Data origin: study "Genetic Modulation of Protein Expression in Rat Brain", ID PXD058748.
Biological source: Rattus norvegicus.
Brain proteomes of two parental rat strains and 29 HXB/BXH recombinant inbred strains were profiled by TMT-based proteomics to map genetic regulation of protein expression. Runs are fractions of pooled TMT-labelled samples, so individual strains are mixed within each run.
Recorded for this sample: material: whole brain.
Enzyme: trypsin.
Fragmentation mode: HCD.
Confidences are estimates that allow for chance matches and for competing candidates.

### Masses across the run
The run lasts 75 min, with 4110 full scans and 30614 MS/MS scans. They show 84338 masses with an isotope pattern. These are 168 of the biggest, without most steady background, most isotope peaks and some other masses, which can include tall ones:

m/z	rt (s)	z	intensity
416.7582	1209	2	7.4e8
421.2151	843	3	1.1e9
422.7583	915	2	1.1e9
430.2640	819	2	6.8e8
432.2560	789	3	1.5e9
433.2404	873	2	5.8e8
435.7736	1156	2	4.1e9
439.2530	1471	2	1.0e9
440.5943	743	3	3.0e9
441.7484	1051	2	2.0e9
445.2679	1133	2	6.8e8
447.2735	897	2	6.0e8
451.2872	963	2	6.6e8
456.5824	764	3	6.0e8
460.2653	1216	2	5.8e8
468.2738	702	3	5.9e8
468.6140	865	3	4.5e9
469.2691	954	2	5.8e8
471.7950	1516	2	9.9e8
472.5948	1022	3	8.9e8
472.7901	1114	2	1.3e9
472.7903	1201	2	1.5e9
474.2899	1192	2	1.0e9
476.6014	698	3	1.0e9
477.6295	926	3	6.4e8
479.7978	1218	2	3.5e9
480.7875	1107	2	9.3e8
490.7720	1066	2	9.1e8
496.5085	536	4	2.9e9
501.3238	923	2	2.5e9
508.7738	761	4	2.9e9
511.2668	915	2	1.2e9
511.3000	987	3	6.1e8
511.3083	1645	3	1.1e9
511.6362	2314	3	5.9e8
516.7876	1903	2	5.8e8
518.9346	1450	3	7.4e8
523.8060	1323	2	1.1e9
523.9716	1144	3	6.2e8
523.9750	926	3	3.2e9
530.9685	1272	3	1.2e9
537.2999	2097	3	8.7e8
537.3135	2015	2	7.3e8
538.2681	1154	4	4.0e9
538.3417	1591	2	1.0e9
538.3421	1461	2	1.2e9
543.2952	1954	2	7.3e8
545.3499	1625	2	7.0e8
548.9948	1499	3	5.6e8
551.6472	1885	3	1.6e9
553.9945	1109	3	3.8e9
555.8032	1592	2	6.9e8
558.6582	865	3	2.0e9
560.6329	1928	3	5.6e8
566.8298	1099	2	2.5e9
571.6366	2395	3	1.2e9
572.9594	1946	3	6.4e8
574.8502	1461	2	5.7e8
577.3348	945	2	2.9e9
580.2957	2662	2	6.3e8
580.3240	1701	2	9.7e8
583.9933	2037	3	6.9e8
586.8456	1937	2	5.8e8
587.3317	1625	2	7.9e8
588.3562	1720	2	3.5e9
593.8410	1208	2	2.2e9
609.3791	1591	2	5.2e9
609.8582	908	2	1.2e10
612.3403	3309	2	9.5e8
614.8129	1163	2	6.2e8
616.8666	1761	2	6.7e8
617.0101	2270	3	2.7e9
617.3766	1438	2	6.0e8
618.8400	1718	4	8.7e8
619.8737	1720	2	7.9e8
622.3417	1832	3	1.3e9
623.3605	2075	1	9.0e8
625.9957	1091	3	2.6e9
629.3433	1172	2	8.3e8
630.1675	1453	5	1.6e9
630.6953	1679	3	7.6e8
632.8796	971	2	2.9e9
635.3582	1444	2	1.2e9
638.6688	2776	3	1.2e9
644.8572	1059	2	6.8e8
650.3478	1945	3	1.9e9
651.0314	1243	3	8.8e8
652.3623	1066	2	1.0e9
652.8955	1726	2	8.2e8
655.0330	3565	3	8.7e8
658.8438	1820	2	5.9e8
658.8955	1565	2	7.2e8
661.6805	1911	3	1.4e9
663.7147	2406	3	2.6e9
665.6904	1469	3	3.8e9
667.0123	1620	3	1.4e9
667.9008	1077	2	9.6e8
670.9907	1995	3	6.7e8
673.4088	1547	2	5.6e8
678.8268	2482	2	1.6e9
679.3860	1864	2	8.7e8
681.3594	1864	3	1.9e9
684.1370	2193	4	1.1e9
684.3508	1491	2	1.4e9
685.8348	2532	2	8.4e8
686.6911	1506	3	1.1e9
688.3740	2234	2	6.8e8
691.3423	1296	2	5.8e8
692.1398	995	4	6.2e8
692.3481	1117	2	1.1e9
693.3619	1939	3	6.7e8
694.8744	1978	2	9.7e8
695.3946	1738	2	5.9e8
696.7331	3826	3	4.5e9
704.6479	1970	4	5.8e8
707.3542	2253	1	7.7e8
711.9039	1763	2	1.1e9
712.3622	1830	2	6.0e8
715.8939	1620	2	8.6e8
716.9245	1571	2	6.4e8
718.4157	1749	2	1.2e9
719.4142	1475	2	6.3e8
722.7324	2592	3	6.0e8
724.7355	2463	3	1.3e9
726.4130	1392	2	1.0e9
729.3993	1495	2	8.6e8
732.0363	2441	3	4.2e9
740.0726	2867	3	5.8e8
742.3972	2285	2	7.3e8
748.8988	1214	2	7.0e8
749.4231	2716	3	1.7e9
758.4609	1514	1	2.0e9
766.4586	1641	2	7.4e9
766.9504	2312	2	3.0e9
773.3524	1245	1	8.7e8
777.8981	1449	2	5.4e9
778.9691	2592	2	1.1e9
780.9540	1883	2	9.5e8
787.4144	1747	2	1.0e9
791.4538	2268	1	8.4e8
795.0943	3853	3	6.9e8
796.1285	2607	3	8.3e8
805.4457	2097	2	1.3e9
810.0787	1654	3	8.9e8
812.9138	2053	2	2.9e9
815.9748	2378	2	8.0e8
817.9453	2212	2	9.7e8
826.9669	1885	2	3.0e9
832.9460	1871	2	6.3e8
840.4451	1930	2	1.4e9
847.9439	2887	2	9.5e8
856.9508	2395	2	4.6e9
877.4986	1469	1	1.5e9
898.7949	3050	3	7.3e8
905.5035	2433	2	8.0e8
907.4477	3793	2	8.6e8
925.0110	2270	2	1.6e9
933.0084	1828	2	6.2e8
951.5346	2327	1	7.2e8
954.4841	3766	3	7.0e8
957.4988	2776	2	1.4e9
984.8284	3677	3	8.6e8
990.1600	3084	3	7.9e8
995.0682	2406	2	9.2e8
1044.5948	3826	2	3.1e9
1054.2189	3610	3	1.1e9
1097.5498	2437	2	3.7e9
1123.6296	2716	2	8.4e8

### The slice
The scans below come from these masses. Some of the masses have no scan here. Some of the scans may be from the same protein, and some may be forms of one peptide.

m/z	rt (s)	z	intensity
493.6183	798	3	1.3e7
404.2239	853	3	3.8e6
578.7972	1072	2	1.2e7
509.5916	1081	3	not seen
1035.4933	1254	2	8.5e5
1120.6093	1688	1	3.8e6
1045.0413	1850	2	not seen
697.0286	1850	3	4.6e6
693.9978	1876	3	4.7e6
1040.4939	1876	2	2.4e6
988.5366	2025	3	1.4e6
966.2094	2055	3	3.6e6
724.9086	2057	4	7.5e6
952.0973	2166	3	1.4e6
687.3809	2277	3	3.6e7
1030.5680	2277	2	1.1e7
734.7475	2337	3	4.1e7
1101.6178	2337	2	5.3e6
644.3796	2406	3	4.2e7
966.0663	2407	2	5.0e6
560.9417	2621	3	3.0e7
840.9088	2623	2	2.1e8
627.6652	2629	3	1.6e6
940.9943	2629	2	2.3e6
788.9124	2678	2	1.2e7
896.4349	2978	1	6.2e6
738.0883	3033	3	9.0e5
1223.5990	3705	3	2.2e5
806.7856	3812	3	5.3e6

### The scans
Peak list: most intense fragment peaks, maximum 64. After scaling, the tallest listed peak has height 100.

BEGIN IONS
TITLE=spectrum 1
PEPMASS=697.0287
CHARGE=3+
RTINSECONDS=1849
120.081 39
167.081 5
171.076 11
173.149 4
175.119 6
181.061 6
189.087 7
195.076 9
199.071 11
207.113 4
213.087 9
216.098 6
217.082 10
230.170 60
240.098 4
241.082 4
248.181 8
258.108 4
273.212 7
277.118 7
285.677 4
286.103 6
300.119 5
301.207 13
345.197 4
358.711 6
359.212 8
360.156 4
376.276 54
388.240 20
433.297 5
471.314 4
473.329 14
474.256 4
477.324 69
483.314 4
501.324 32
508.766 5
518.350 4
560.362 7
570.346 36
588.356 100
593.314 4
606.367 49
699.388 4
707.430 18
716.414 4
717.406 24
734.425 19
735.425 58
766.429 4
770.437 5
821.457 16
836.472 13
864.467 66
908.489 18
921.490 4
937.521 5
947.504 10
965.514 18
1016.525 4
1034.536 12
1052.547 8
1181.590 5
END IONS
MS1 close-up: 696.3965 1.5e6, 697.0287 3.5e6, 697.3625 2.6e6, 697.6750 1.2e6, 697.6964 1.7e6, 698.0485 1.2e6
Assigned peaks: y(1) +K[TMT6plex] (376.276), y(2) +T (477.324), y(3) +E (606.367), y(4) +Q (734.425), y(5) +S (821.457), y(6) +S (908.489), b(1) +[TMT6plex]-A (301.207), b(2) +S (388.240), b(3) +L (501.324), b(4) +S (588.356), b(5) +F (735.425), b(6) +E (864.467), b(7) +T (965.514), b(8) +S (1052.547), b(9) +E (1181.590), y(4)-18 (716.414), y(4)-18^2 (358.711), b(3)-18 (483.314), b(4)-18 (570.346), b(7)-18 (947.504), b(8)-18 (1034.536), a(1) (273.212), a(3) (473.329), a(4) (560.362), a(5) (707.430), a(6) (836.472), a(7) (937.521), internal-TS-18 (171.076), internal-TS (189.087), internal-SE-18 (199.071), internal-SQ (216.098), internal-SE (217.082), internal-QE-18 (240.098), internal-QE (258.108), internal-FE (277.118), immonium F (120.081), whole tag (230.170)
Likeliest peptide: [TMT6plex]-ASLSFETSESSQETK[TMT6plex]
Reliability: high
Source protein: Inositol hexakisphosphate kinase 1 (Ip6k1, Q9ESM0)

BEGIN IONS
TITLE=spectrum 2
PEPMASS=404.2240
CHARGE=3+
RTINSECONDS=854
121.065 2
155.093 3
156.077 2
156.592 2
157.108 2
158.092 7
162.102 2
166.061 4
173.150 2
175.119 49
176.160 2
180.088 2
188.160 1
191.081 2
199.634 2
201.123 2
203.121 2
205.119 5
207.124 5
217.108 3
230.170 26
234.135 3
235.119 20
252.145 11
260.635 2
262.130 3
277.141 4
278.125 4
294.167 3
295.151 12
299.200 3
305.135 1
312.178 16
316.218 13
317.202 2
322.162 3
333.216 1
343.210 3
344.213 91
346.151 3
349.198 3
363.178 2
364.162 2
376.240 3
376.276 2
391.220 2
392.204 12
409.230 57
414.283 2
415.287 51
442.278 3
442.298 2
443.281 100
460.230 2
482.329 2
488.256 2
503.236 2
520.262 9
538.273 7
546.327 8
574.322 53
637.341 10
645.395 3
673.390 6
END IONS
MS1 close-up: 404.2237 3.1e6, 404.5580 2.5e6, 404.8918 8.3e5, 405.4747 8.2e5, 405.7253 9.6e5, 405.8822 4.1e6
Assigned peaks: y(1) +R (175.119), y(2) +H (312.178), y(2)^2 (156.592), y(3) +P (409.230), y(3)^2 (205.119), y(4) +E (538.273), y(5) +V (637.341), b(1) +[TMT6plex]-N (344.213), b(2) +V (443.281), b(3) +M (574.322), b(4) +V (673.390), y(1)-18 (157.108), y(1)-17 (158.092), y(2)-18 (294.167), y(2)-17 (295.151), y(3)-18 (391.220), y(3)-17 (392.204), y(4)-18 (520.262), y(4)-18^2 (260.635), a(1) (316.218), a(2) (415.287), a(3) (546.327), a(4) (645.395), internal-PH-28 (207.124), internal-PH (235.119), internal-EPH-18 (346.151), internal-EPH (364.162), whole tag (230.170)
Likeliest peptide: [TMT6plex]-NVMVEPHR
Reliability: high
Source protein: rRNA 2'-O-methyltransferase fibrillarin (Fbl, P22509)

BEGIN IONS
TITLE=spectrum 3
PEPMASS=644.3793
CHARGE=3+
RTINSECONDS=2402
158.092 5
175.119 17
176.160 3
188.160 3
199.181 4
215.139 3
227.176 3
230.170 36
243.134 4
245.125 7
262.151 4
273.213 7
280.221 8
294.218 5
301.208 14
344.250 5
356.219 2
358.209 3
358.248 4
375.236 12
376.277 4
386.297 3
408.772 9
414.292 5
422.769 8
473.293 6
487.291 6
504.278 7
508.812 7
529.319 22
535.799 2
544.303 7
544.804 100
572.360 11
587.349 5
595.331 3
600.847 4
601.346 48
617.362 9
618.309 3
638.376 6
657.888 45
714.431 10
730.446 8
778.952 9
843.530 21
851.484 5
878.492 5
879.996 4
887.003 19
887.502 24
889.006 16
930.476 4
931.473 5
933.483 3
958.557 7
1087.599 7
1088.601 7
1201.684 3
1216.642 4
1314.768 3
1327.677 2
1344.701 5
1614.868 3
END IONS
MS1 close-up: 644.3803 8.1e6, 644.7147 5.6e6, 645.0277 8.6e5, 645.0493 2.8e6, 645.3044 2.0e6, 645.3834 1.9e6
Assigned peaks: y(1) +R (175.119), y(2) +S (262.151), y(3) +I (375.236), y(4) +E (504.278), y(5) +I (617.362), y(6) +L (730.446), y(7) +L (843.530), y(8) +D (958.557), y(9) +E (1087.599), y(9)^2 (544.303), y(10) +E (1216.642), y(11) +Q (1344.701), b(1)^2 +[TMT6plex]-K[TMT6plex] (294.218), b(2)^2 +Q (358.248), b(3)^2 +E (422.769), b(4)^2 +E (487.291), b(5) +D (1088.601), b(5)^2 (544.804), b(6) +L (1201.684), b(6)^2 (601.346), b(7) +L (1314.768), b(7)^2 (657.888), b(8)^2 +I (714.431), b(9)^2 +E (778.952), y(1)-17 (158.092), y(2)-17 (245.125), y(3)-17 (358.209), y(11)-17 (1327.677), b(5)-18^2 (535.799), p-18^3 (638.376), internal-LL-28 (199.181), internal-IE-28 (215.139), internal-LL (227.176), internal-IE (243.134), internal-LIE (356.219), whole tag (230.170)
Likeliest peptide: [TMT6plex]-K[TMT6plex]QEEDLLIEISR
Reliability: high
Source protein: Choline/ethanolamine kinase (Chkb, O54783)

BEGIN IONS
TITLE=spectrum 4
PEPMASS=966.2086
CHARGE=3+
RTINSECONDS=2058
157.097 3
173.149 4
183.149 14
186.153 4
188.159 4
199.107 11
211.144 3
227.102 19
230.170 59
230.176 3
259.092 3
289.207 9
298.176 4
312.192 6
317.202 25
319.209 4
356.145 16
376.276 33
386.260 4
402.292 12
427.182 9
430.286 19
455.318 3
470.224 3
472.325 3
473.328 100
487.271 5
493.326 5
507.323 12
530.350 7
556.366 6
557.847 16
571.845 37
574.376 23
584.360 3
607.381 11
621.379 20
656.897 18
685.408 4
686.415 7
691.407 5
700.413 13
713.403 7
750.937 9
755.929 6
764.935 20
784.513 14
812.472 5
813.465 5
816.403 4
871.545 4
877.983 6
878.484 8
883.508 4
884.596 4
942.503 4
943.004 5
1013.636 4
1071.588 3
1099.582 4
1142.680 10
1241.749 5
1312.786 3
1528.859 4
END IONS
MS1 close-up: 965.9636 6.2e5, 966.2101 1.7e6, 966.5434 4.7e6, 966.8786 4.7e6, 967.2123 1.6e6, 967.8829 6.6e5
Assigned peaks: y(1) +K[TMT6plex] (376.276), y(2) +P (473.328), y(3) +T (574.376), y(5) +PI (784.513), y(6) +S (871.545), b(1) +[TMT6plex]-S (317.202), b(2) +L (430.286), b(4) +PK[TMT6plex] (884.596), b(5) +E (1013.636), b(5)^2 (507.323), b(6) +E (1142.680), b(6)^2 (571.845), b(7) +V (1241.749), b(7)^2 (621.379), b(8) +A (1312.786), b(8)^2 (656.897), b(9)^2 +S (700.413), b(10) +E (1528.859), b(10)^2 (764.935), b(11)^2 +P (813.465), b(12)^2 +E (877.983), b(13)^2 +E (942.503), y(2)-18 (455.318), y(3)-18 (556.366), b(9)-18^2 (691.407), b(10)-18^2 (755.929), a(1) (289.207), a(2) (402.292), internal-LP-28 (183.149), internal-TP (199.107), internal-LP (211.144), internal-EP (227.102), internal-EE (259.092), internal-SPI (298.176), internal-PIT (312.192), internal-EPE (356.145), internal-PEEA (427.182), internal-PK[TMT6plex]E (584.360), internal-PK[TMT6plex]EE (713.403), internal-PK[TMT6plex]EEV (812.472), internal-PK[TMT6plex]EEVA (883.508), whole tag (230.170), b(12)^2+i (878.484), b(13)^2+i (943.004)
Likeliest peptide: [TMT6plex]-SLPK[TMT6plex]EEVASEPEEAASPITPK[TMT6plex]
Reliability: high
Source protein: Nucleolar protein 56 (Nop56, F7FCF9)

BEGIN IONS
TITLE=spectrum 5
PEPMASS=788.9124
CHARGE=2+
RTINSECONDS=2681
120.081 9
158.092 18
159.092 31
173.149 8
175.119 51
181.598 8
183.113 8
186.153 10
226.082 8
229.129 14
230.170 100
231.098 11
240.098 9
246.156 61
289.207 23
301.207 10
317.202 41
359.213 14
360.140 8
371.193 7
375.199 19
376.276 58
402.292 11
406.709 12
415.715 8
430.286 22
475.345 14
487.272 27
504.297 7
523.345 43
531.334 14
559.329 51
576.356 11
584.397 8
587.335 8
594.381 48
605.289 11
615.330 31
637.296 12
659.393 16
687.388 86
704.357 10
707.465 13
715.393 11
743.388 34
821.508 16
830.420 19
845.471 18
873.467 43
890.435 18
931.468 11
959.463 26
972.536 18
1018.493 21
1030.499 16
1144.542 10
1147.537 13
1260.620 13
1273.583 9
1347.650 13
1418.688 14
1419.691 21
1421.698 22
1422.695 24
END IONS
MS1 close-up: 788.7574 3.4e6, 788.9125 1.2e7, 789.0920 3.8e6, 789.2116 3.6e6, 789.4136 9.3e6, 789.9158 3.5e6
Assigned peaks: y(1) +R (175.119), y(2) +A (246.156), y(3) +E (375.199), y(5) +TE (605.289), y(6) +V (704.357), y(7) +W (890.435), y(8) +Q (1018.493), y(9) +E (1147.537), y(10) +L (1260.620), b(1) +[TMT6plex]-S (317.202), b(2) +L (430.286), b(3) +E (559.329), b(4) +Q (687.388), b(5) +W (873.467), b(6) +V (972.536), y(1)-17 (158.092), y(2)-17 (229.129), a(1) (289.207), a(2) (402.292), a(3) (531.334), a(4) (659.393), a(5) (845.471), internal-TE (231.098), internal-TEE (360.140), internal-LEQ (371.193), immonium W (159.092), whole tag (230.170)
Likeliest peptide: [TMT6plex]-SLEQWVTEEAR
Reliability: high
Source protein: Cytochrome P450 2D4 (Cyp2d4, Q64680)

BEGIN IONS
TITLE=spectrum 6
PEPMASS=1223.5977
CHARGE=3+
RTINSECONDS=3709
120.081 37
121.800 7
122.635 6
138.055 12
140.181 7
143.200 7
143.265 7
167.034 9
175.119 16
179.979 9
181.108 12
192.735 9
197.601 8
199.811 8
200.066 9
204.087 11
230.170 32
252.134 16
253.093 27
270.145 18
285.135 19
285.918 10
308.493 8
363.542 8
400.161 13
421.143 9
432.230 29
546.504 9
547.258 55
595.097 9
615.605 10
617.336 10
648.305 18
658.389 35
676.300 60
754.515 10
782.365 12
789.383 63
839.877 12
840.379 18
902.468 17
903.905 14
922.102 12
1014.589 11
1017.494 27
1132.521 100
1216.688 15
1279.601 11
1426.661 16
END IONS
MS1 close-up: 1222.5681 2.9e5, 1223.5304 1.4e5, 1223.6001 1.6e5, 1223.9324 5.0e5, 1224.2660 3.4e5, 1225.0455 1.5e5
Assigned peaks: y(1) +R (175.119), y(6) (658.389), y(12) (1216.688), b(2) +[TMT6plex]-SD (432.230), b(3) +D (547.258), b(4) +E (676.300), b(5) +L (789.383), b(6) +L (902.468), b(7) +D (1017.494), b(8) +D (1132.521), b(9) +F (1279.601), b(10) +F (1426.661), b(11)^2 +H (782.365), b(12)^2 +D (839.877), b(13)^2 +Q (903.905), a(4) (648.305), internal-PTA-18 (252.134), internal-HD (253.093), internal-PTA (270.145), internal-FH (285.135), internal-FHD (400.161), immonium F (120.081), whole tag (230.170), b(12)^2+i (840.379)
Likeliest peptide: [TMT6plex]-SDDELLDDFFHDQSTATSQAGTLSSIPTALTR
Reliability: fairly high
Source protein: E3 ubiquitin-protein ligase HUWE1 (Huwe1, P51593)

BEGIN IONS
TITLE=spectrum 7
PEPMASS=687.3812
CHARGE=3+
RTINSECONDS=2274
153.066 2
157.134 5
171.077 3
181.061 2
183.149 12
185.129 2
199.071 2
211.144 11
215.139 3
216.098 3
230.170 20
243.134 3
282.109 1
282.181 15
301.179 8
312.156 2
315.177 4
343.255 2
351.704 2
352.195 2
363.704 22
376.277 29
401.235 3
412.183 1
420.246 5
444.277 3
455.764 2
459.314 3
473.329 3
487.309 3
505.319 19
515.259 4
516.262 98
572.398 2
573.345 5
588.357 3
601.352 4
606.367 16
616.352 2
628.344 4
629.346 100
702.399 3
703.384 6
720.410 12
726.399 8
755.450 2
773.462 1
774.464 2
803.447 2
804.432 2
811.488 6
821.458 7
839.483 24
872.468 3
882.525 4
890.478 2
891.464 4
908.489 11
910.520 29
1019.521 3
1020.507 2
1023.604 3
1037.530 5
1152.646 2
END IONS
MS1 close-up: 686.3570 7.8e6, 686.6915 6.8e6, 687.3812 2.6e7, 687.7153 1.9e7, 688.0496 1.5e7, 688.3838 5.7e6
Assigned peaks: y(1) +K[TMT6plex] (376.277), y(2) +E (505.319), y(3) +T (606.367), y(4) +N (720.410), y(5) +T (821.458), y(6) +S (908.489), y(7) +E (1037.530), b(2) +[TMT6plex]-GN (401.235), b(3) +D (516.262), b(4) +I (629.346), b(5) +P (726.399), b(6) +L (839.483), b(7) +A (910.520), b(8) +L (1023.604), b(9) +E (1152.646), y(2)-18 (487.309), y(3)-18 (588.357), y(4)-18 (702.399), y(4)-17 (703.384), y(4)-18^2 (351.704), y(4)-17^2 (352.195), y(5)-18 (803.447), y(5)-17 (804.432), y(6)-18 (890.478), y(6)-17 (891.464), y(7)-18 (1019.521), y(7)-17 (1020.507), a(4) (601.352), a(6) (811.488), a(7) (882.525), internal-LA-28 (157.134), internal-IP-28 (183.149), internal-LA (185.129), internal-IP (211.144), internal-LE-28 (215.139), internal-TN (216.098), internal-LE (243.134), internal-PLA (282.181), whole tag (230.170)
Likeliest peptide: [TMT6plex]-GNDIPLALESTNTEK[TMT6plex]
Reliability: high
Source protein: E3 ubiquitin-protein ligase HUWE1 (Huwe1, P51593)

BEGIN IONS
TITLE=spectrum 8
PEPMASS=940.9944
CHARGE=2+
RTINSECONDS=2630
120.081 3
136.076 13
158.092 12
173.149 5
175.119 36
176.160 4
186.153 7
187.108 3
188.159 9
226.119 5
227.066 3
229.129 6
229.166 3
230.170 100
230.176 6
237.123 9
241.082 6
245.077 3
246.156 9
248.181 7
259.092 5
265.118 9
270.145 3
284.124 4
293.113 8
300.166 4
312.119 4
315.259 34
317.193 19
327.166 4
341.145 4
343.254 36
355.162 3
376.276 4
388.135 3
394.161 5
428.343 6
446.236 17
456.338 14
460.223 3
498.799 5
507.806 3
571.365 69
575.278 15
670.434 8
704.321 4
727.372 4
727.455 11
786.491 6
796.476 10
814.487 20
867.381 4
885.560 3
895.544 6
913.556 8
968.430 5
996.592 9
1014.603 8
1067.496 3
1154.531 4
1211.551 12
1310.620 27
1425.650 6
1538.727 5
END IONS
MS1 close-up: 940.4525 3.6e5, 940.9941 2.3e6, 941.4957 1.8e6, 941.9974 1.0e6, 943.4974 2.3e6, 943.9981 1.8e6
Assigned peaks: y(1) +R (175.119), y(2) +A (246.156), y(3) +A (317.193), y(4) +E (446.236), y(5) +E (575.278), y(6) +E (704.321), y(7) +Y (867.381), y(8) +T (968.430), y(9) +V (1067.496), y(10) +S (1154.531), y(11) +G (1211.551), y(12) +V (1310.620), y(13) +D (1425.650), y(14) +L (1538.727), b(1) +[TMT6plex]-L (343.254), b(2) +L (456.338), b(3) +D (571.365), b(4) +V (670.434), b(5) +G (727.455), b(6) +S (814.487), b(7) +V (913.556), b(8) +T (1014.603), y(1)-17 (158.092), y(2)-17 (229.129), y(3)-17 (300.166), b(6)-18 (796.476), b(7)-18 (895.544), b(8)-18 (996.592), a(1) (315.259), a(2) (428.343), a(6) (786.491), a(7) (885.560), internal-SV (187.108), internal-TY-28 (237.123), internal-EE-18 (241.082), internal-EE (259.092), internal-TY (265.118), internal-YE (293.113), internal-EEE (388.135), internal-TYE (394.161), immonium Y (136.076), whole tag (230.170)
Likeliest peptide: [TMT6plex]-LLDVGSVTYEEEAAR
Reliability: high
Source protein: Rho guanine nucleotide exchange factor 37 (Arhgef37, A1IGU3)

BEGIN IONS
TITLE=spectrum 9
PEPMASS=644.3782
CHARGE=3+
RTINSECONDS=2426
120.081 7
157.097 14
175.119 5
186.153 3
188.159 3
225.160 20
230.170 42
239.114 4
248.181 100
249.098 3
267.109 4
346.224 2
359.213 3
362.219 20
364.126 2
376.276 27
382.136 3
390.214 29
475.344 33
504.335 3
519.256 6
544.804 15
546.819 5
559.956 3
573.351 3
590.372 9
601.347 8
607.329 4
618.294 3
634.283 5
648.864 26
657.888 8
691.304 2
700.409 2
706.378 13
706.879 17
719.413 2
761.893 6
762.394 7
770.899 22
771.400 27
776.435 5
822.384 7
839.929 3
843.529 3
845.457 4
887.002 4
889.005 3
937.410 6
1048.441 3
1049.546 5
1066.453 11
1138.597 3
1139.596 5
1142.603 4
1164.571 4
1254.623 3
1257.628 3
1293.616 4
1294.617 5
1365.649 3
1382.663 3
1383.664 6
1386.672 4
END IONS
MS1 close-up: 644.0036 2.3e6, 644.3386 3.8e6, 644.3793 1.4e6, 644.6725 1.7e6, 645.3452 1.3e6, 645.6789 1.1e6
Same precursor as scan 3 and at about the same time. Recurring here: that scan's b(5)^2, b(6)^2, b(7)^2, y(1) and y(7).
Assigned peaks: y(1) +R (175.119), y(7) (843.529), b(5)^2 (544.804), b(6)^2 +L (601.347), b(7)^2 +L (657.888), whole tag (230.170)
Likeliest peptide: [TMT6plex]-K[TMT6plex]QEEDLLIEISR
Reliability: fairly high
Source protein: Choline/ethanolamine kinase (Chkb, O54783)

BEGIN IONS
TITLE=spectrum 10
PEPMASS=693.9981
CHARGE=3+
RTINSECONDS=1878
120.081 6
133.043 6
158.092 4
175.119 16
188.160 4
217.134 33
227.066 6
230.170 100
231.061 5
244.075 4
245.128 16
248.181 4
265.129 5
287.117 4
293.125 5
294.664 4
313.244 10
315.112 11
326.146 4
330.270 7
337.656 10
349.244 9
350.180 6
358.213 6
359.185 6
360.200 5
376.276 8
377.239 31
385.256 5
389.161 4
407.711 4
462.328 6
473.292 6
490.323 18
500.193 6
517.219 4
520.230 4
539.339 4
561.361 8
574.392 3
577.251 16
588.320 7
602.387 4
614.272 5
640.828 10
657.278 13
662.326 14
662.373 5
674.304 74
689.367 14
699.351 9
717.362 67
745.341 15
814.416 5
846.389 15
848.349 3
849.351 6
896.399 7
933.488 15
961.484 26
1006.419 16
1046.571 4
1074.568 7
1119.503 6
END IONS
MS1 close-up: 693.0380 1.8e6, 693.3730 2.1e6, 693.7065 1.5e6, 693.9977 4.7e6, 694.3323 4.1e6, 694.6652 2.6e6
Assigned peaks: y(1) +R (175.119), y(3) +GQ (360.200), y(4) +C[Carbamidomethyl] (520.230), y(5) +G (577.251), y(6) +P (674.304), y(6)^2 (337.656), y(7) +A (745.341), y(8) +T (846.389), y(9) +C[Carbamidomethyl] (1006.419), y(10) +L (1119.503), b(4) (717.362), b(4)^2 (359.185), b(5) +P (814.416), b(5)^2 (407.711), b(6) +F (961.484), b(7) +L (1074.568), y(1)-17 (158.092), y(6)-17 (657.278), b(2)-18 (227.066), b(4)-18 (699.351), b(4)-18^2 (350.180), a(4) (689.367), a(6) (933.488), a(7) (1046.571), internal-PF-28 (217.134), internal-DD (231.061), internal-PF (245.128), internal-PGC[Carbamidomethyl] (315.112), internal-PFL (358.213), internal-DK[TMT6plex] (473.292), internal-PGC[Carbamidomethyl]GQ (500.193), internal-DDK[TMT6plex] (588.320), internal-K[TMT6plex]PF (602.387), immonium F (120.081), immonium C(cam) (133.043), whole tag (230.170)
Likeliest peptide: [Acetyl]-SDDK[TMT6plex]PFLC[Carbamidomethyl]TAPGC[Carbamidomethyl]GQR
Reliability: high
Source protein: Cyclic AMP-dependent transcription factor ATF-2 (Atf2, Q00969)

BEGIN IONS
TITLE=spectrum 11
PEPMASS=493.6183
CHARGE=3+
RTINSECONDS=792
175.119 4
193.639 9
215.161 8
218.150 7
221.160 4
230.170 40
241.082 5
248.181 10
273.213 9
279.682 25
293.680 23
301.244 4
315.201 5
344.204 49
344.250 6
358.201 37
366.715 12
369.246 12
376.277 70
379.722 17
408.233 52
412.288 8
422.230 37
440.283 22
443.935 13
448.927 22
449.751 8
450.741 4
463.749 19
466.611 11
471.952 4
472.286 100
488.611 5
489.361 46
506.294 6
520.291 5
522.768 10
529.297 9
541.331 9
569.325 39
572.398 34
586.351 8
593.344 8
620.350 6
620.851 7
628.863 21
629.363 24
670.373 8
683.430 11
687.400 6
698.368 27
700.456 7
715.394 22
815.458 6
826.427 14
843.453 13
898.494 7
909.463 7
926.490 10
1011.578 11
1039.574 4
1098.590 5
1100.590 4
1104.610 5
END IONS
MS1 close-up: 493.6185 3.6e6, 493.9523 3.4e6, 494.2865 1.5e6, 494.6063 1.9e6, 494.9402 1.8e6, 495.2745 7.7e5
Assigned peaks: y(1) +K[TMT6plex] (376.277), y(2) +L (489.361), b(1)^2 +[TMT6plex]-R (193.639), b(3) +AE (586.351), b(3)^2 (293.680), b(4) +E (715.394), b(4)^2 (358.201), b(5) +Q (843.453), b(5)^2 (422.230), y(3)-64 (572.398), y(4)-64 (700.456), b(2)-17 (440.283), b(3)-17 (569.325), b(4)-17 (698.368), b(5)-17 (826.427), b(6)-64 (926.490), b(7)-64 (1039.574), a(4) (687.400), a(5) (815.458), p-64^3 (472.286), whole tag (230.170)
Likeliest peptide: [TMT6plex]-RAEEQM[Oxidation]LK[TMT6plex]
Reliability: high
Source protein: Eukaryotic translation initiation factor 3 subunit A (Eif3a, Q1JU68)

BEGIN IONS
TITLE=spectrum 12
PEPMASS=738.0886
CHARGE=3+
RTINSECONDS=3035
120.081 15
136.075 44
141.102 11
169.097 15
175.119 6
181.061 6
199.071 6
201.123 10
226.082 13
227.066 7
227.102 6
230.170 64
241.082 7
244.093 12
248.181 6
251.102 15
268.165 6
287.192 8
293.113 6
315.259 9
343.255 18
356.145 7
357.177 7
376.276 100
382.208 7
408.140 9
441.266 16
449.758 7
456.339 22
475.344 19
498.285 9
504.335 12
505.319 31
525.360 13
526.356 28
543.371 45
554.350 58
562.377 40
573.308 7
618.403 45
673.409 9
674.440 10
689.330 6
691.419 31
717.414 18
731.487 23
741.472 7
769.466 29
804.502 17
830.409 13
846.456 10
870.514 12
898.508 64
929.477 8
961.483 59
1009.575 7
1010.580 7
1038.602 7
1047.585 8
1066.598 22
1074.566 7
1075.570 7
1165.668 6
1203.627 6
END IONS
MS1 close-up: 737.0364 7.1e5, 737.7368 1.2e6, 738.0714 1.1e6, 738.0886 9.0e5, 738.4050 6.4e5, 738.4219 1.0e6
Assigned peaks: y(1) +K[TMT6plex] (376.276), y(2) +V (475.344), y(3) +S (562.377), y(4) +E (691.419), y(5) +L (804.502), y(7) +NE (1047.585), b(1) +[TMT6plex]-L (343.255), b(2) +L (456.339), b(3) +S (543.371), b(5) +PE (769.466), b(6) +E (898.508), b(8) +PA (1066.598), b(9) +V (1165.668), y(4)-18 (673.409), b(3)-18 (525.360), a(1) (315.259), a(5) (741.472), a(6) (870.514), a(8) (1038.602), internal-PAV (268.165), internal-PEE (356.145), internal-NEL (357.177), internal-PAVN (382.208), whole tag (230.170)
Likeliest peptide: [TMT6plex]-LLSPEEPAVNELESVK[TMT6plex]
Reliability: high
Source protein: Sine oculis-binding protein homolog (Sobp, A7XYI6)

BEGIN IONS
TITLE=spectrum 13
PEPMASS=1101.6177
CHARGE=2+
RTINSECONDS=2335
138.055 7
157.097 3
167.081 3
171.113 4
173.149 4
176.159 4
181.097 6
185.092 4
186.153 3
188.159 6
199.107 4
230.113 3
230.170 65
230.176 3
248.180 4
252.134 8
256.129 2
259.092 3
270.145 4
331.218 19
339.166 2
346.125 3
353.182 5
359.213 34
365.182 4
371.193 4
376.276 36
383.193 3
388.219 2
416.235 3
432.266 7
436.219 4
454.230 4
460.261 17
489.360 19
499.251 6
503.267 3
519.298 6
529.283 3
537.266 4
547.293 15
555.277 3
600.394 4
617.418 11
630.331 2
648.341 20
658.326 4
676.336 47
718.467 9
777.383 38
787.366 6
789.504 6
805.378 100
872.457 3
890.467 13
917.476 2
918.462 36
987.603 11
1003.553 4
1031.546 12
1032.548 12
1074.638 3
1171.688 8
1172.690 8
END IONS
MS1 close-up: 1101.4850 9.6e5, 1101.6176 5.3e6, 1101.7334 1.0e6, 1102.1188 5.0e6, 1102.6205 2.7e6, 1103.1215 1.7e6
Assigned peaks: y(1) +K[TMT6plex] (376.276), y(2) +I (489.360), y(3) +Q (617.418), y(4) +T (718.467), y(5) +A (789.504), y(7) +PT (987.603), y(8) +S (1074.638), y(9) +P (1171.688), b(1) +[TMT6plex]-E (359.213), b(2) +T (460.261), b(3) +S (547.293), b(4) +E (676.336), b(5) +E (805.378), b(6) +L (918.462), b(7) +L (1031.546), y(3)-17 (600.394), b(3)-18 (529.283), b(4)-18 (658.326), b(5)-18 (787.366), a(1) (331.218), a(2) (432.266), a(3) (519.298), a(4) (648.341), a(5) (777.383), a(6) (890.467), a(7) (1003.553), internal-PS-28 (157.097), internal-PS-18 (167.081), internal-PT-28 (171.113), internal-PT-18 (181.097), internal-PS (185.092), internal-PT (199.107), internal-TQ (230.113), internal-PTA-18 (252.134), internal-EE (259.092), internal-PTA (270.145), internal-SEE (346.125), internal-PTAT (371.193), internal-PSPT (383.193), internal-PSPTA (454.230), internal-PTATQ (499.251), internal-PSPTAT (555.277), whole tag (230.170), b(7)+i (1032.548), y(9)+i (1172.690)
Likeliest peptide: [TMT6plex]-ETSEELLPSPTATQIK[TMT6plex]
Reliability: high
Source protein: RGD1560158 (Predicted), isoform CRA_b (Ndufaf2, A6I5J8)

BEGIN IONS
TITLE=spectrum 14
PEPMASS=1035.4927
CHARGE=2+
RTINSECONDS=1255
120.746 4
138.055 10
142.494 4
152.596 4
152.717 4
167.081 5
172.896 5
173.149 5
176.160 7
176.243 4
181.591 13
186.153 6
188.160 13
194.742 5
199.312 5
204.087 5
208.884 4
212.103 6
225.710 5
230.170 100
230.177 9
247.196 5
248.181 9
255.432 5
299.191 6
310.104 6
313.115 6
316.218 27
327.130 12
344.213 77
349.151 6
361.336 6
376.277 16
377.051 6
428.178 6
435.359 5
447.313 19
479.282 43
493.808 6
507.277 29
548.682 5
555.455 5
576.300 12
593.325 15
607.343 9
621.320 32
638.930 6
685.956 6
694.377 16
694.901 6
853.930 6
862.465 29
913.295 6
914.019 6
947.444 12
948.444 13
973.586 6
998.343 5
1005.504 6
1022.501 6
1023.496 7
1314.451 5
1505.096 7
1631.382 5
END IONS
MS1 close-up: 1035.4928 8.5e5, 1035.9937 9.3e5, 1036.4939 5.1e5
Assigned peaks: y(1) +K[TMT6plex] (376.277), y(2) +A (447.313), y(3) +C[Carbamidomethyl] (607.343), y(4) +S (694.377), y(6) +PA (862.465), y(7) +C[Carbamidomethyl] (1022.501), b(1) +[TMT6plex]-N (344.213), b(2) +Y (507.277), b(3) +N (621.320), b(6) +PND (947.444), a(1) (316.218), a(2) (479.282), a(3) (593.325), internal-NP (212.103), internal-PND (327.130), internal-PNDT (428.178), whole tag (230.170), b(6)+i (948.444)
Likeliest peptide: [TMT6plex]-NYNPNDTC[Carbamidomethyl]PASC[Carbamidomethyl]AK[TMT6plex]
Reliability: high
Source protein: Tetraspanin-13 (Tspan13, Q5FVL6)

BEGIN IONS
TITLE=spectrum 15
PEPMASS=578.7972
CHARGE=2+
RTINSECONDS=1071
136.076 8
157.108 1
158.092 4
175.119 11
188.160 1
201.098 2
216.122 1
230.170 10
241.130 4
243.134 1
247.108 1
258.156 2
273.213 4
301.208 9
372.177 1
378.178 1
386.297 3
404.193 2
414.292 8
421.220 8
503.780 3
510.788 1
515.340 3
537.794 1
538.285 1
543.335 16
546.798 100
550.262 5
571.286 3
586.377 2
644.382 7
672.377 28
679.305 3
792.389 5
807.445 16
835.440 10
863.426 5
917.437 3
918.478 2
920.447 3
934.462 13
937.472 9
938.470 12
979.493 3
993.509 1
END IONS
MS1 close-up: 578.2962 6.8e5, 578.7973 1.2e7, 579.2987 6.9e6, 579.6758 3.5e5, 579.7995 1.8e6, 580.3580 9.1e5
Assigned peaks: y(1) +R (175.119), b(1) +[TMT6plex]-A (301.208), b(2) +I (414.292), b(3) +E (543.335), b(4) +E (672.377), b(5) +Y (835.440), y(1)-18 (157.108), y(1)-17 (158.092), y(2)-64 (258.156), y(3)-64 (421.220), y(4)-64 (550.262), y(5)-64 (679.305), y(6)-64 (792.389), b(6)-64 (918.478), a(1) (273.213), a(2) (386.297), a(3) (515.340), a(4) (644.382), a(5) (807.445), p-64^2 (546.798), internal-IEE (372.177), immonium Y (136.076), whole tag (230.170)
Likeliest peptide: [TMT6plex]-AIEEYM[Oxidation]R
Reliability: high
Source protein: Ras/Rap GTPase-activating protein SynGAP (Syngap1, Q9QUH6)

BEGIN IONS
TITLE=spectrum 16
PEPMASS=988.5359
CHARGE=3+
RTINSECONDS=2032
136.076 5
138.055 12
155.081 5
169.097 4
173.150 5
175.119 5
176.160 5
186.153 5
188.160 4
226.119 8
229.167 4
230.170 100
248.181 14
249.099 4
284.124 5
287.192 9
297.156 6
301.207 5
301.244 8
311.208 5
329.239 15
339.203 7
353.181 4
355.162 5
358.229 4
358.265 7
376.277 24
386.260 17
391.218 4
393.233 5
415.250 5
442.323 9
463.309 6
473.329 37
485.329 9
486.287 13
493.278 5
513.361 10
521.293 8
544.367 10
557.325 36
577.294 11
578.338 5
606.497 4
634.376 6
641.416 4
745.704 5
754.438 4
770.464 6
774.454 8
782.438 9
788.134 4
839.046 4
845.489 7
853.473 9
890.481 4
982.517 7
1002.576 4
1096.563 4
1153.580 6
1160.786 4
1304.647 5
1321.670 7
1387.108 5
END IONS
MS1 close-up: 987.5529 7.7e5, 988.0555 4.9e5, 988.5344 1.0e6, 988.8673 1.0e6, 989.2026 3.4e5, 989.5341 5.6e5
Assigned peaks: y(1) +K[TMT6plex] (376.277), y(2) +P (473.329), y(3) +A (544.367), y(5) +TE (774.454), y(6) +A (845.489), b(1) +[TMT6plex]-Q (358.229), b(2) +G (415.250), b(3) +A (486.287), b(4) +A (557.325), b(6) +PQ (782.438), b(7) +A (853.473), b(8) +E (982.517), b(9) +N (1096.563), b(10) +G (1153.580), b(12) +PA (1321.670), y(1)-18 (358.265), b(12)-17 (1304.647), a(6) (754.438), internal-GPA (226.119), internal-APQ (297.156), internal-APGL (339.203), whole tag (230.170)
Likeliest peptide: [TMT6plex]-QGAAPQAENGPAPGLAATTSVATEAPK[TMT6plex]
Reliability: high
Source protein: Spliceosome associated factor 3, U4/U6 recycling protein (Sart3, D3ZAS8)

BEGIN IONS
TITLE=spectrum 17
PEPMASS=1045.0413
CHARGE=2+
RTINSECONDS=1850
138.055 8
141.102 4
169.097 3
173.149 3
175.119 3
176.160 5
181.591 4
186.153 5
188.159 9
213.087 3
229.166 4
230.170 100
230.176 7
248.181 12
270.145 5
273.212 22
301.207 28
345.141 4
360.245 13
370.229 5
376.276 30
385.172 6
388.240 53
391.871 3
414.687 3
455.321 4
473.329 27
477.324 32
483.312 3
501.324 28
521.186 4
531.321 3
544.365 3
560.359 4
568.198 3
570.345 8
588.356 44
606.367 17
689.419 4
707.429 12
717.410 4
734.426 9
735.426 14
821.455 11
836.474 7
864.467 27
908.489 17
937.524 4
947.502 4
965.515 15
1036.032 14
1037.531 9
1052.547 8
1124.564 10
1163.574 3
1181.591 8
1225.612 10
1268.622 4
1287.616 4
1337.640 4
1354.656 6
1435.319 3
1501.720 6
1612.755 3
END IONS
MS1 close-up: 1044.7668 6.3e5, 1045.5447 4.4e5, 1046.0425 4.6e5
The same neutral mass as scan 1, in a different charge state and at about the same time. Shared peaks include that scan's b(8), b(9), y(1), y(2), y(3), y(4), y(5) and y(6).
Assigned peaks: y(1) +K[TMT6plex] (376.276), y(2) +T (477.324), y(3) +E (606.367), y(4) +Q (734.426), y(5) +S (821.455), y(6) +S (908.489), y(7) +E (1037.531), y(8) +S (1124.564), y(9) +T (1225.612), y(10) +E (1354.656), y(11) +F (1501.720), b(1) +[TMT6plex]-A (301.207), b(2) +S (388.240), b(3) +L (501.324), b(4) +S (588.356), b(5) +F (735.426), b(6) +E (864.467), b(7) +T (965.515), b(8) +S (1052.547), b(9) +E (1181.591), b(10) +S (1268.622), b(13) +SQE (1612.755), b(2)-18 (370.229), b(3)-18 (483.312), b(4)-18 (570.345), b(5)-18 (717.410), b(7)-18 (947.502), b(9)-18 (1163.574), b(11)-18 (1337.640), a(1) (273.212), a(2) (360.245), a(3) (473.329), a(4) (560.359), a(5) (707.429), a(6) (836.474), a(7) (937.524), p-18^2 (1036.032), internal-SQE (345.141), whole tag (230.170)
Likeliest peptide: [TMT6plex]-ASLSFETSESSQETK[TMT6plex]
Reliability: high
Source protein: Inositol hexakisphosphate kinase 1 (Ip6k1, Q9ESM0)

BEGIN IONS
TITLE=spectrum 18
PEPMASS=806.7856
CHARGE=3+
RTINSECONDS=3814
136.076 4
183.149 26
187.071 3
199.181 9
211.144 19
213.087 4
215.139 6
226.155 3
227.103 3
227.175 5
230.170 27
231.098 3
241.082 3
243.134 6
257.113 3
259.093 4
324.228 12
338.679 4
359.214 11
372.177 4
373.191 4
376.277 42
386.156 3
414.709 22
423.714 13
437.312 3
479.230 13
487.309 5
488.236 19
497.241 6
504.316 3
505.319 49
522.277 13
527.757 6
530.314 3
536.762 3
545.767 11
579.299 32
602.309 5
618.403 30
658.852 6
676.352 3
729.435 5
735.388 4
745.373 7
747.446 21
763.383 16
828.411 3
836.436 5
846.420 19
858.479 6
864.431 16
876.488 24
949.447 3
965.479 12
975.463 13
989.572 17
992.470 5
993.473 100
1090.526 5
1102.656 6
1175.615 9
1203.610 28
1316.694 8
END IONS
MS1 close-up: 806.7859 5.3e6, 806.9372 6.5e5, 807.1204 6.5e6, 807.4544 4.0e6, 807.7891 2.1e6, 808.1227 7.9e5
Assigned peaks: y(1) +K[TMT6plex] (376.277), y(2) +E (505.319), y(3) +I (618.403), y(4) +E (747.446), y(5) +E (876.488), y(6) +L (989.572), y(7) +L (1102.656), b(1) +[TMT6plex]-E (359.214), b(2) +Y (522.277), b(3) +G (579.299), b(4) +P (676.352), b(5) +S (763.383), b(6) +T (864.431), b(7) +E (993.473), b(8) +P (1090.526), b(9) +L (1203.610), b(10) +L (1316.694), y(2)-18 (487.309), y(4)-18 (729.435), y(5)-18 (858.479), b(5)-18 (745.373), b(6)-18 (846.420), b(7)-18 (975.463), a(5) (735.388), a(6) (836.436), a(7) (965.479), a(9) (1175.615), internal-PL-28 (183.149), internal-LL-28 (199.181), internal-PL (211.144), internal-TE-18 (213.087), internal-LE-28 (215.139), internal-EP (227.103), internal-LL (227.175), internal-TE (231.098), internal-EE-18 (241.082), internal-LE (243.134), internal-EE (259.093), internal-PLL (324.228), internal-LEE (372.177), internal-PLLL (437.312), immonium Y (136.076), whole tag (230.170)
Likeliest peptide: [TMT6plex]-EYGPSTEPLLLLEEIEK[TMT6plex]
Reliability: high
Source protein: NEDD4-binding protein 1 (N4bp1, D3ZT79)

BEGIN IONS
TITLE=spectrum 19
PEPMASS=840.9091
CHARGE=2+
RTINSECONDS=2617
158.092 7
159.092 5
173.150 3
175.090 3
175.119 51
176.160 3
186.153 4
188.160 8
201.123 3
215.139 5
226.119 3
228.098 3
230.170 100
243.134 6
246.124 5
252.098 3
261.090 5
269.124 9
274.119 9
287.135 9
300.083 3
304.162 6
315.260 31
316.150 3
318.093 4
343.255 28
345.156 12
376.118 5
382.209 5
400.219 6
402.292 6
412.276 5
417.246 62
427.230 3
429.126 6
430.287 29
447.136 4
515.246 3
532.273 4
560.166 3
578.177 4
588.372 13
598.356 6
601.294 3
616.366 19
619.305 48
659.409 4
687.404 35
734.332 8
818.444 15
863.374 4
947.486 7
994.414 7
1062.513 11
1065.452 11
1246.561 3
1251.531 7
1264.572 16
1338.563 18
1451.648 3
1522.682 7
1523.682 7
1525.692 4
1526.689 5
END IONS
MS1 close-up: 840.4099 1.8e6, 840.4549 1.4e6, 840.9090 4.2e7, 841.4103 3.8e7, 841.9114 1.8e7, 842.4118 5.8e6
Assigned peaks: y(1) +R (175.119), y(2) +E (304.162), y(3) +L (417.246), y(4) +D (532.273), y(5) +S (619.305), y(6) +D (734.332), y(7) +E (863.374), y(8) +M (994.414), y(9) +A (1065.452), y(10) +W (1251.531), y(11) +S (1338.563), b(1) +[TMT6plex]-I (343.255), b(2) +S (430.287), b(3) +W (616.366), b(4) +A (687.404), b(5) +M (818.444), b(6) +E (947.486), b(7) +D (1062.513), b(9) +SD (1264.572), y(1)-17 (158.092), y(2)-17 (287.135), y(3)-17 (400.219), y(4)-17 (515.246), y(5)-18 (601.294), b(2)-18 (412.276), b(3)-18 (598.356), b(9)-18 (1246.561), a(1) (315.260), a(2) (402.292), a(3) (588.372), a(4) (659.409), internal-LE-28 (215.139), internal-LE (243.134), internal-SW-28 (246.124), internal-ME (261.090), internal-SW (274.119), internal-DSD-18 (300.083), internal-SDL (316.150), internal-DSD (318.093), internal-SWA (345.156), internal-MED (376.118), internal-EDSD (447.136), immonium W (159.092), whole tag (230.170)
Likeliest peptide: [TMT6plex]-ISWAMEDSDLER
Reliability: high
Source protein: Phytanoyl-CoA hydroxylase-interacting protein (Phyhip, Q568Z9)

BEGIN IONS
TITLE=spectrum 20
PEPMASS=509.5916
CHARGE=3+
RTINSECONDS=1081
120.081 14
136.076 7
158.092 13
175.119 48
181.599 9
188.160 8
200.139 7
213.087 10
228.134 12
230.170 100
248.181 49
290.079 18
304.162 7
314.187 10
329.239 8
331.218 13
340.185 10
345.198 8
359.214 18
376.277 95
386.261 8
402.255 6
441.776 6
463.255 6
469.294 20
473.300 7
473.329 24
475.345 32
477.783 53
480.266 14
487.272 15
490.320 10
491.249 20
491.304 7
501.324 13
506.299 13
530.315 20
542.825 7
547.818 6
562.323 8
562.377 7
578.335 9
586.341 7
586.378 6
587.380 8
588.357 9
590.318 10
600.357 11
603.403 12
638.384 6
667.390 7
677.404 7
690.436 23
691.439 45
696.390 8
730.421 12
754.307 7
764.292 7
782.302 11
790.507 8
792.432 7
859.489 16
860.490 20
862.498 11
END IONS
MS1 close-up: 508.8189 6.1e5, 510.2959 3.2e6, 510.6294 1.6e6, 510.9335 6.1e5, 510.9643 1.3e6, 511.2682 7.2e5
Assigned peaks: y(1) +K[TMT6plex] (376.277), y(2) +D (491.304), y(3) +S (578.335), b(1) +[TMT6plex]-T (331.218), b(2) +C[Carbamidomethyl] (491.249), b(3) +V (590.318), a(2) (463.255), a(3) (562.323), whole tag (230.170)
Likeliest peptide: [TMT6plex]-TC[Carbamidomethyl]VPDM[Oxidation]SDK[TMT6plex]
Reliability: high
Source protein: Diacylglycerol kinase alpha (Dgka, P51556)
Probably mixed in: [TMT6plex]-GLTHPDDSVK[TMT6plex], charge 3, m/z 509.62; its peaks: y(2) (475.345), b(3) (501.324), y(3) (562.377), b(4) (638.384), y(4) (677.404), y(5) (792.432)

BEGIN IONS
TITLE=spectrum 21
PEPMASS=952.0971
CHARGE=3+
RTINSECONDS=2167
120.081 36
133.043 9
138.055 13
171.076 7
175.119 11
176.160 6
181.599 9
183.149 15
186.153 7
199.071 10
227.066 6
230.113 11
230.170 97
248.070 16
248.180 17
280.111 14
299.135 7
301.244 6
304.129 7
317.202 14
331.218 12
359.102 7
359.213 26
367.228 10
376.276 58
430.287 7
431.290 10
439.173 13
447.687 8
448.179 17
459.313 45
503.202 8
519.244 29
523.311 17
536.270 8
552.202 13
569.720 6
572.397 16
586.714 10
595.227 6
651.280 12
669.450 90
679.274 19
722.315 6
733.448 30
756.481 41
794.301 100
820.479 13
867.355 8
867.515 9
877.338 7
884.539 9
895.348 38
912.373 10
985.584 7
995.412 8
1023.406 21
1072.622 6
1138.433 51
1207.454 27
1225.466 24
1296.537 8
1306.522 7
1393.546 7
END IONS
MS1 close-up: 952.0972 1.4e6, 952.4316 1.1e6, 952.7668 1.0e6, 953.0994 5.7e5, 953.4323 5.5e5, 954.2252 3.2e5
Assigned peaks: y(1) +K[TMT6plex] (376.276), y(2) +M[Oxidation] (523.311), y(4) +PL (733.448), y(4)^2 (367.228), y(5) +S (820.479), b(1) +[TMT6plex]-E (359.213), b(2) +C[Carbamidomethyl] (519.244), b(3) +C[Carbamidomethyl] (679.274), b(4) +D (794.301), b(5) +T (895.348), b(6) +Q (1023.406), b(7) +D (1138.433), b(8) +S (1225.466), y(2)-64 (459.313), y(3)-64 (572.397), y(4)-64 (669.450), y(5)-64 (756.481), y(6)-64 (884.539), y(7)-64 (985.584), y(8)-64 (1072.622), b(5)-18 (877.338), b(8)-18 (1207.454), b(9)-18 (1306.522), b(10)-18 (1393.546), a(1) (331.218), a(3) (651.280), a(5) (867.355), a(6) (995.412), internal-TQ (230.113), internal-SC[Carbamidomethyl] (248.070), immonium F (120.081), immonium C(cam) (133.043), whole tag (230.170)
Likeliest peptide: [TMT6plex]-EC[Carbamidomethyl]C[Carbamidomethyl]DTQDSVSC[Carbamidomethyl]FSTQSPLM[Oxidation]K[TMT6plex]
Reliability: high
Source protein: Vitamin D-binding protein (Gc, P04276)

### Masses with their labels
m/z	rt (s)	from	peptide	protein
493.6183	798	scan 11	[TMT6plex]-RAEEQM[Oxidation]LK[TMT6plex]	Eif3a
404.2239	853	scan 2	[TMT6plex]-NVMVEPHR	Fbl
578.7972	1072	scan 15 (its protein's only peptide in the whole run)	[TMT6plex]-AIEEYM[Oxidation]R	Syngap1 (rests on one peptide)
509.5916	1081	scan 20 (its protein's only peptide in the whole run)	[TMT6plex]-TC[Carbamidomethyl]VPDM[Oxidation]SDK[TMT6plex]	Dgka (rests on one peptide)
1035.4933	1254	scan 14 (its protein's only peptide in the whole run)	[TMT6plex]-NYNPNDTC[Carbamidomethyl]PASC[Carbamidomethyl]AK[TMT6plex]	Tspan13 (rests on one peptide)
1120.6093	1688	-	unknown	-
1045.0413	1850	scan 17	[TMT6plex]-ASLSFETSESSQETK[TMT6plex]	Ip6k1
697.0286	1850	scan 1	[TMT6plex]-ASLSFETSESSQETK[TMT6plex]	Ip6k1
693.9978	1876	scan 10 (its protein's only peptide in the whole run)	[Acetyl]-SDDK[TMT6plex]PFLC[Carbamidomethyl]TAPGC[Carbamidomethyl]GQR	Atf2 (rests on one peptide)
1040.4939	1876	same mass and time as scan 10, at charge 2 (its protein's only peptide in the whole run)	[Acetyl]-SDDK[TMT6plex]PFLC[Carbamidomethyl]TAPGC[Carbamidomethyl]GQR	Atf2 (rests on one peptide)
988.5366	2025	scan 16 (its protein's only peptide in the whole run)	[TMT6plex]-QGAAPQAENGPAPGLAATTSVATEAPK[TMT6plex]	Sart3 (rests on one peptide)
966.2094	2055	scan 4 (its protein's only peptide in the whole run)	[TMT6plex]-SLPK[TMT6plex]EEVASEPEEAASPITPK[TMT6plex]	Nop56 (rests on one peptide)
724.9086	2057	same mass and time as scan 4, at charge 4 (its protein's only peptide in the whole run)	[TMT6plex]-SLPK[TMT6plex]EEVASEPEEAASPITPK[TMT6plex]	Nop56 (rests on one peptide)
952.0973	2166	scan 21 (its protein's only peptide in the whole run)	[TMT6plex]-EC[Carbamidomethyl]C[Carbamidomethyl]DTQDSVSC[Carbamidomethyl]FSTQSPLM[Oxidation]K[TMT6plex]	Gc (rests on one peptide)
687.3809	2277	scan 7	[TMT6plex]-GNDIPLALESTNTEK[TMT6plex]	Huwe1
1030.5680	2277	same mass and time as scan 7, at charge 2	[TMT6plex]-GNDIPLALESTNTEK[TMT6plex]	Huwe1
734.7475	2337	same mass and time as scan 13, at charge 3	[TMT6plex]-ETSEELLPSPTATQIK[TMT6plex]	Ndufaf2
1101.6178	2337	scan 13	[TMT6plex]-ETSEELLPSPTATQIK[TMT6plex]	Ndufaf2
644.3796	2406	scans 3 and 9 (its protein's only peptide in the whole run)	[TMT6plex]-K[TMT6plex]QEEDLLIEISR	Chkb (rests on one peptide)
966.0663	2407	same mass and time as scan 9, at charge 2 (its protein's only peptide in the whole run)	[TMT6plex]-K[TMT6plex]QEEDLLIEISR	Chkb (rests on one peptide)
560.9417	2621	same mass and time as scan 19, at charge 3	[TMT6plex]-ISWAMEDSDLER	Phyhip
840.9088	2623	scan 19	[TMT6plex]-ISWAMEDSDLER	Phyhip
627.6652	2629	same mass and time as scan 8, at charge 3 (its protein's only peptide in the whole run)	[TMT6plex]-LLDVGSVTYEEEAAR	Arhgef37 (rests on one peptide)
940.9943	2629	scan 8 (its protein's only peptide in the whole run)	[TMT6plex]-LLDVGSVTYEEEAAR	Arhgef37 (rests on one peptide)
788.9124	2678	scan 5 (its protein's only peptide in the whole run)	[TMT6plex]-SLEQWVTEEAR	Cyp2d4 (rests on one peptide)
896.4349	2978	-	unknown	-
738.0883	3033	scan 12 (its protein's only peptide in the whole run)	[TMT6plex]-LLSPEEPAVNELESVK[TMT6plex]	Sobp (rests on one peptide)
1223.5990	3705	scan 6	[TMT6plex]-SDDELLDDFFHDQSTATSQAGTLSSIPTALTR	Huwe1
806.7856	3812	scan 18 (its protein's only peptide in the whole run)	[TMT6plex]-EYGPSTEPLLLLEEIEK[TMT6plex]	N4bp1 (rests on one peptide)

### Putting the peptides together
- Scans 6 and 7: 2 peptides of E3 ubiquitin-protein ligase HUWE1 (Huwe1, P51593). These scans cover residues 1795-1809 and 2696-2727 of its 4454 residues.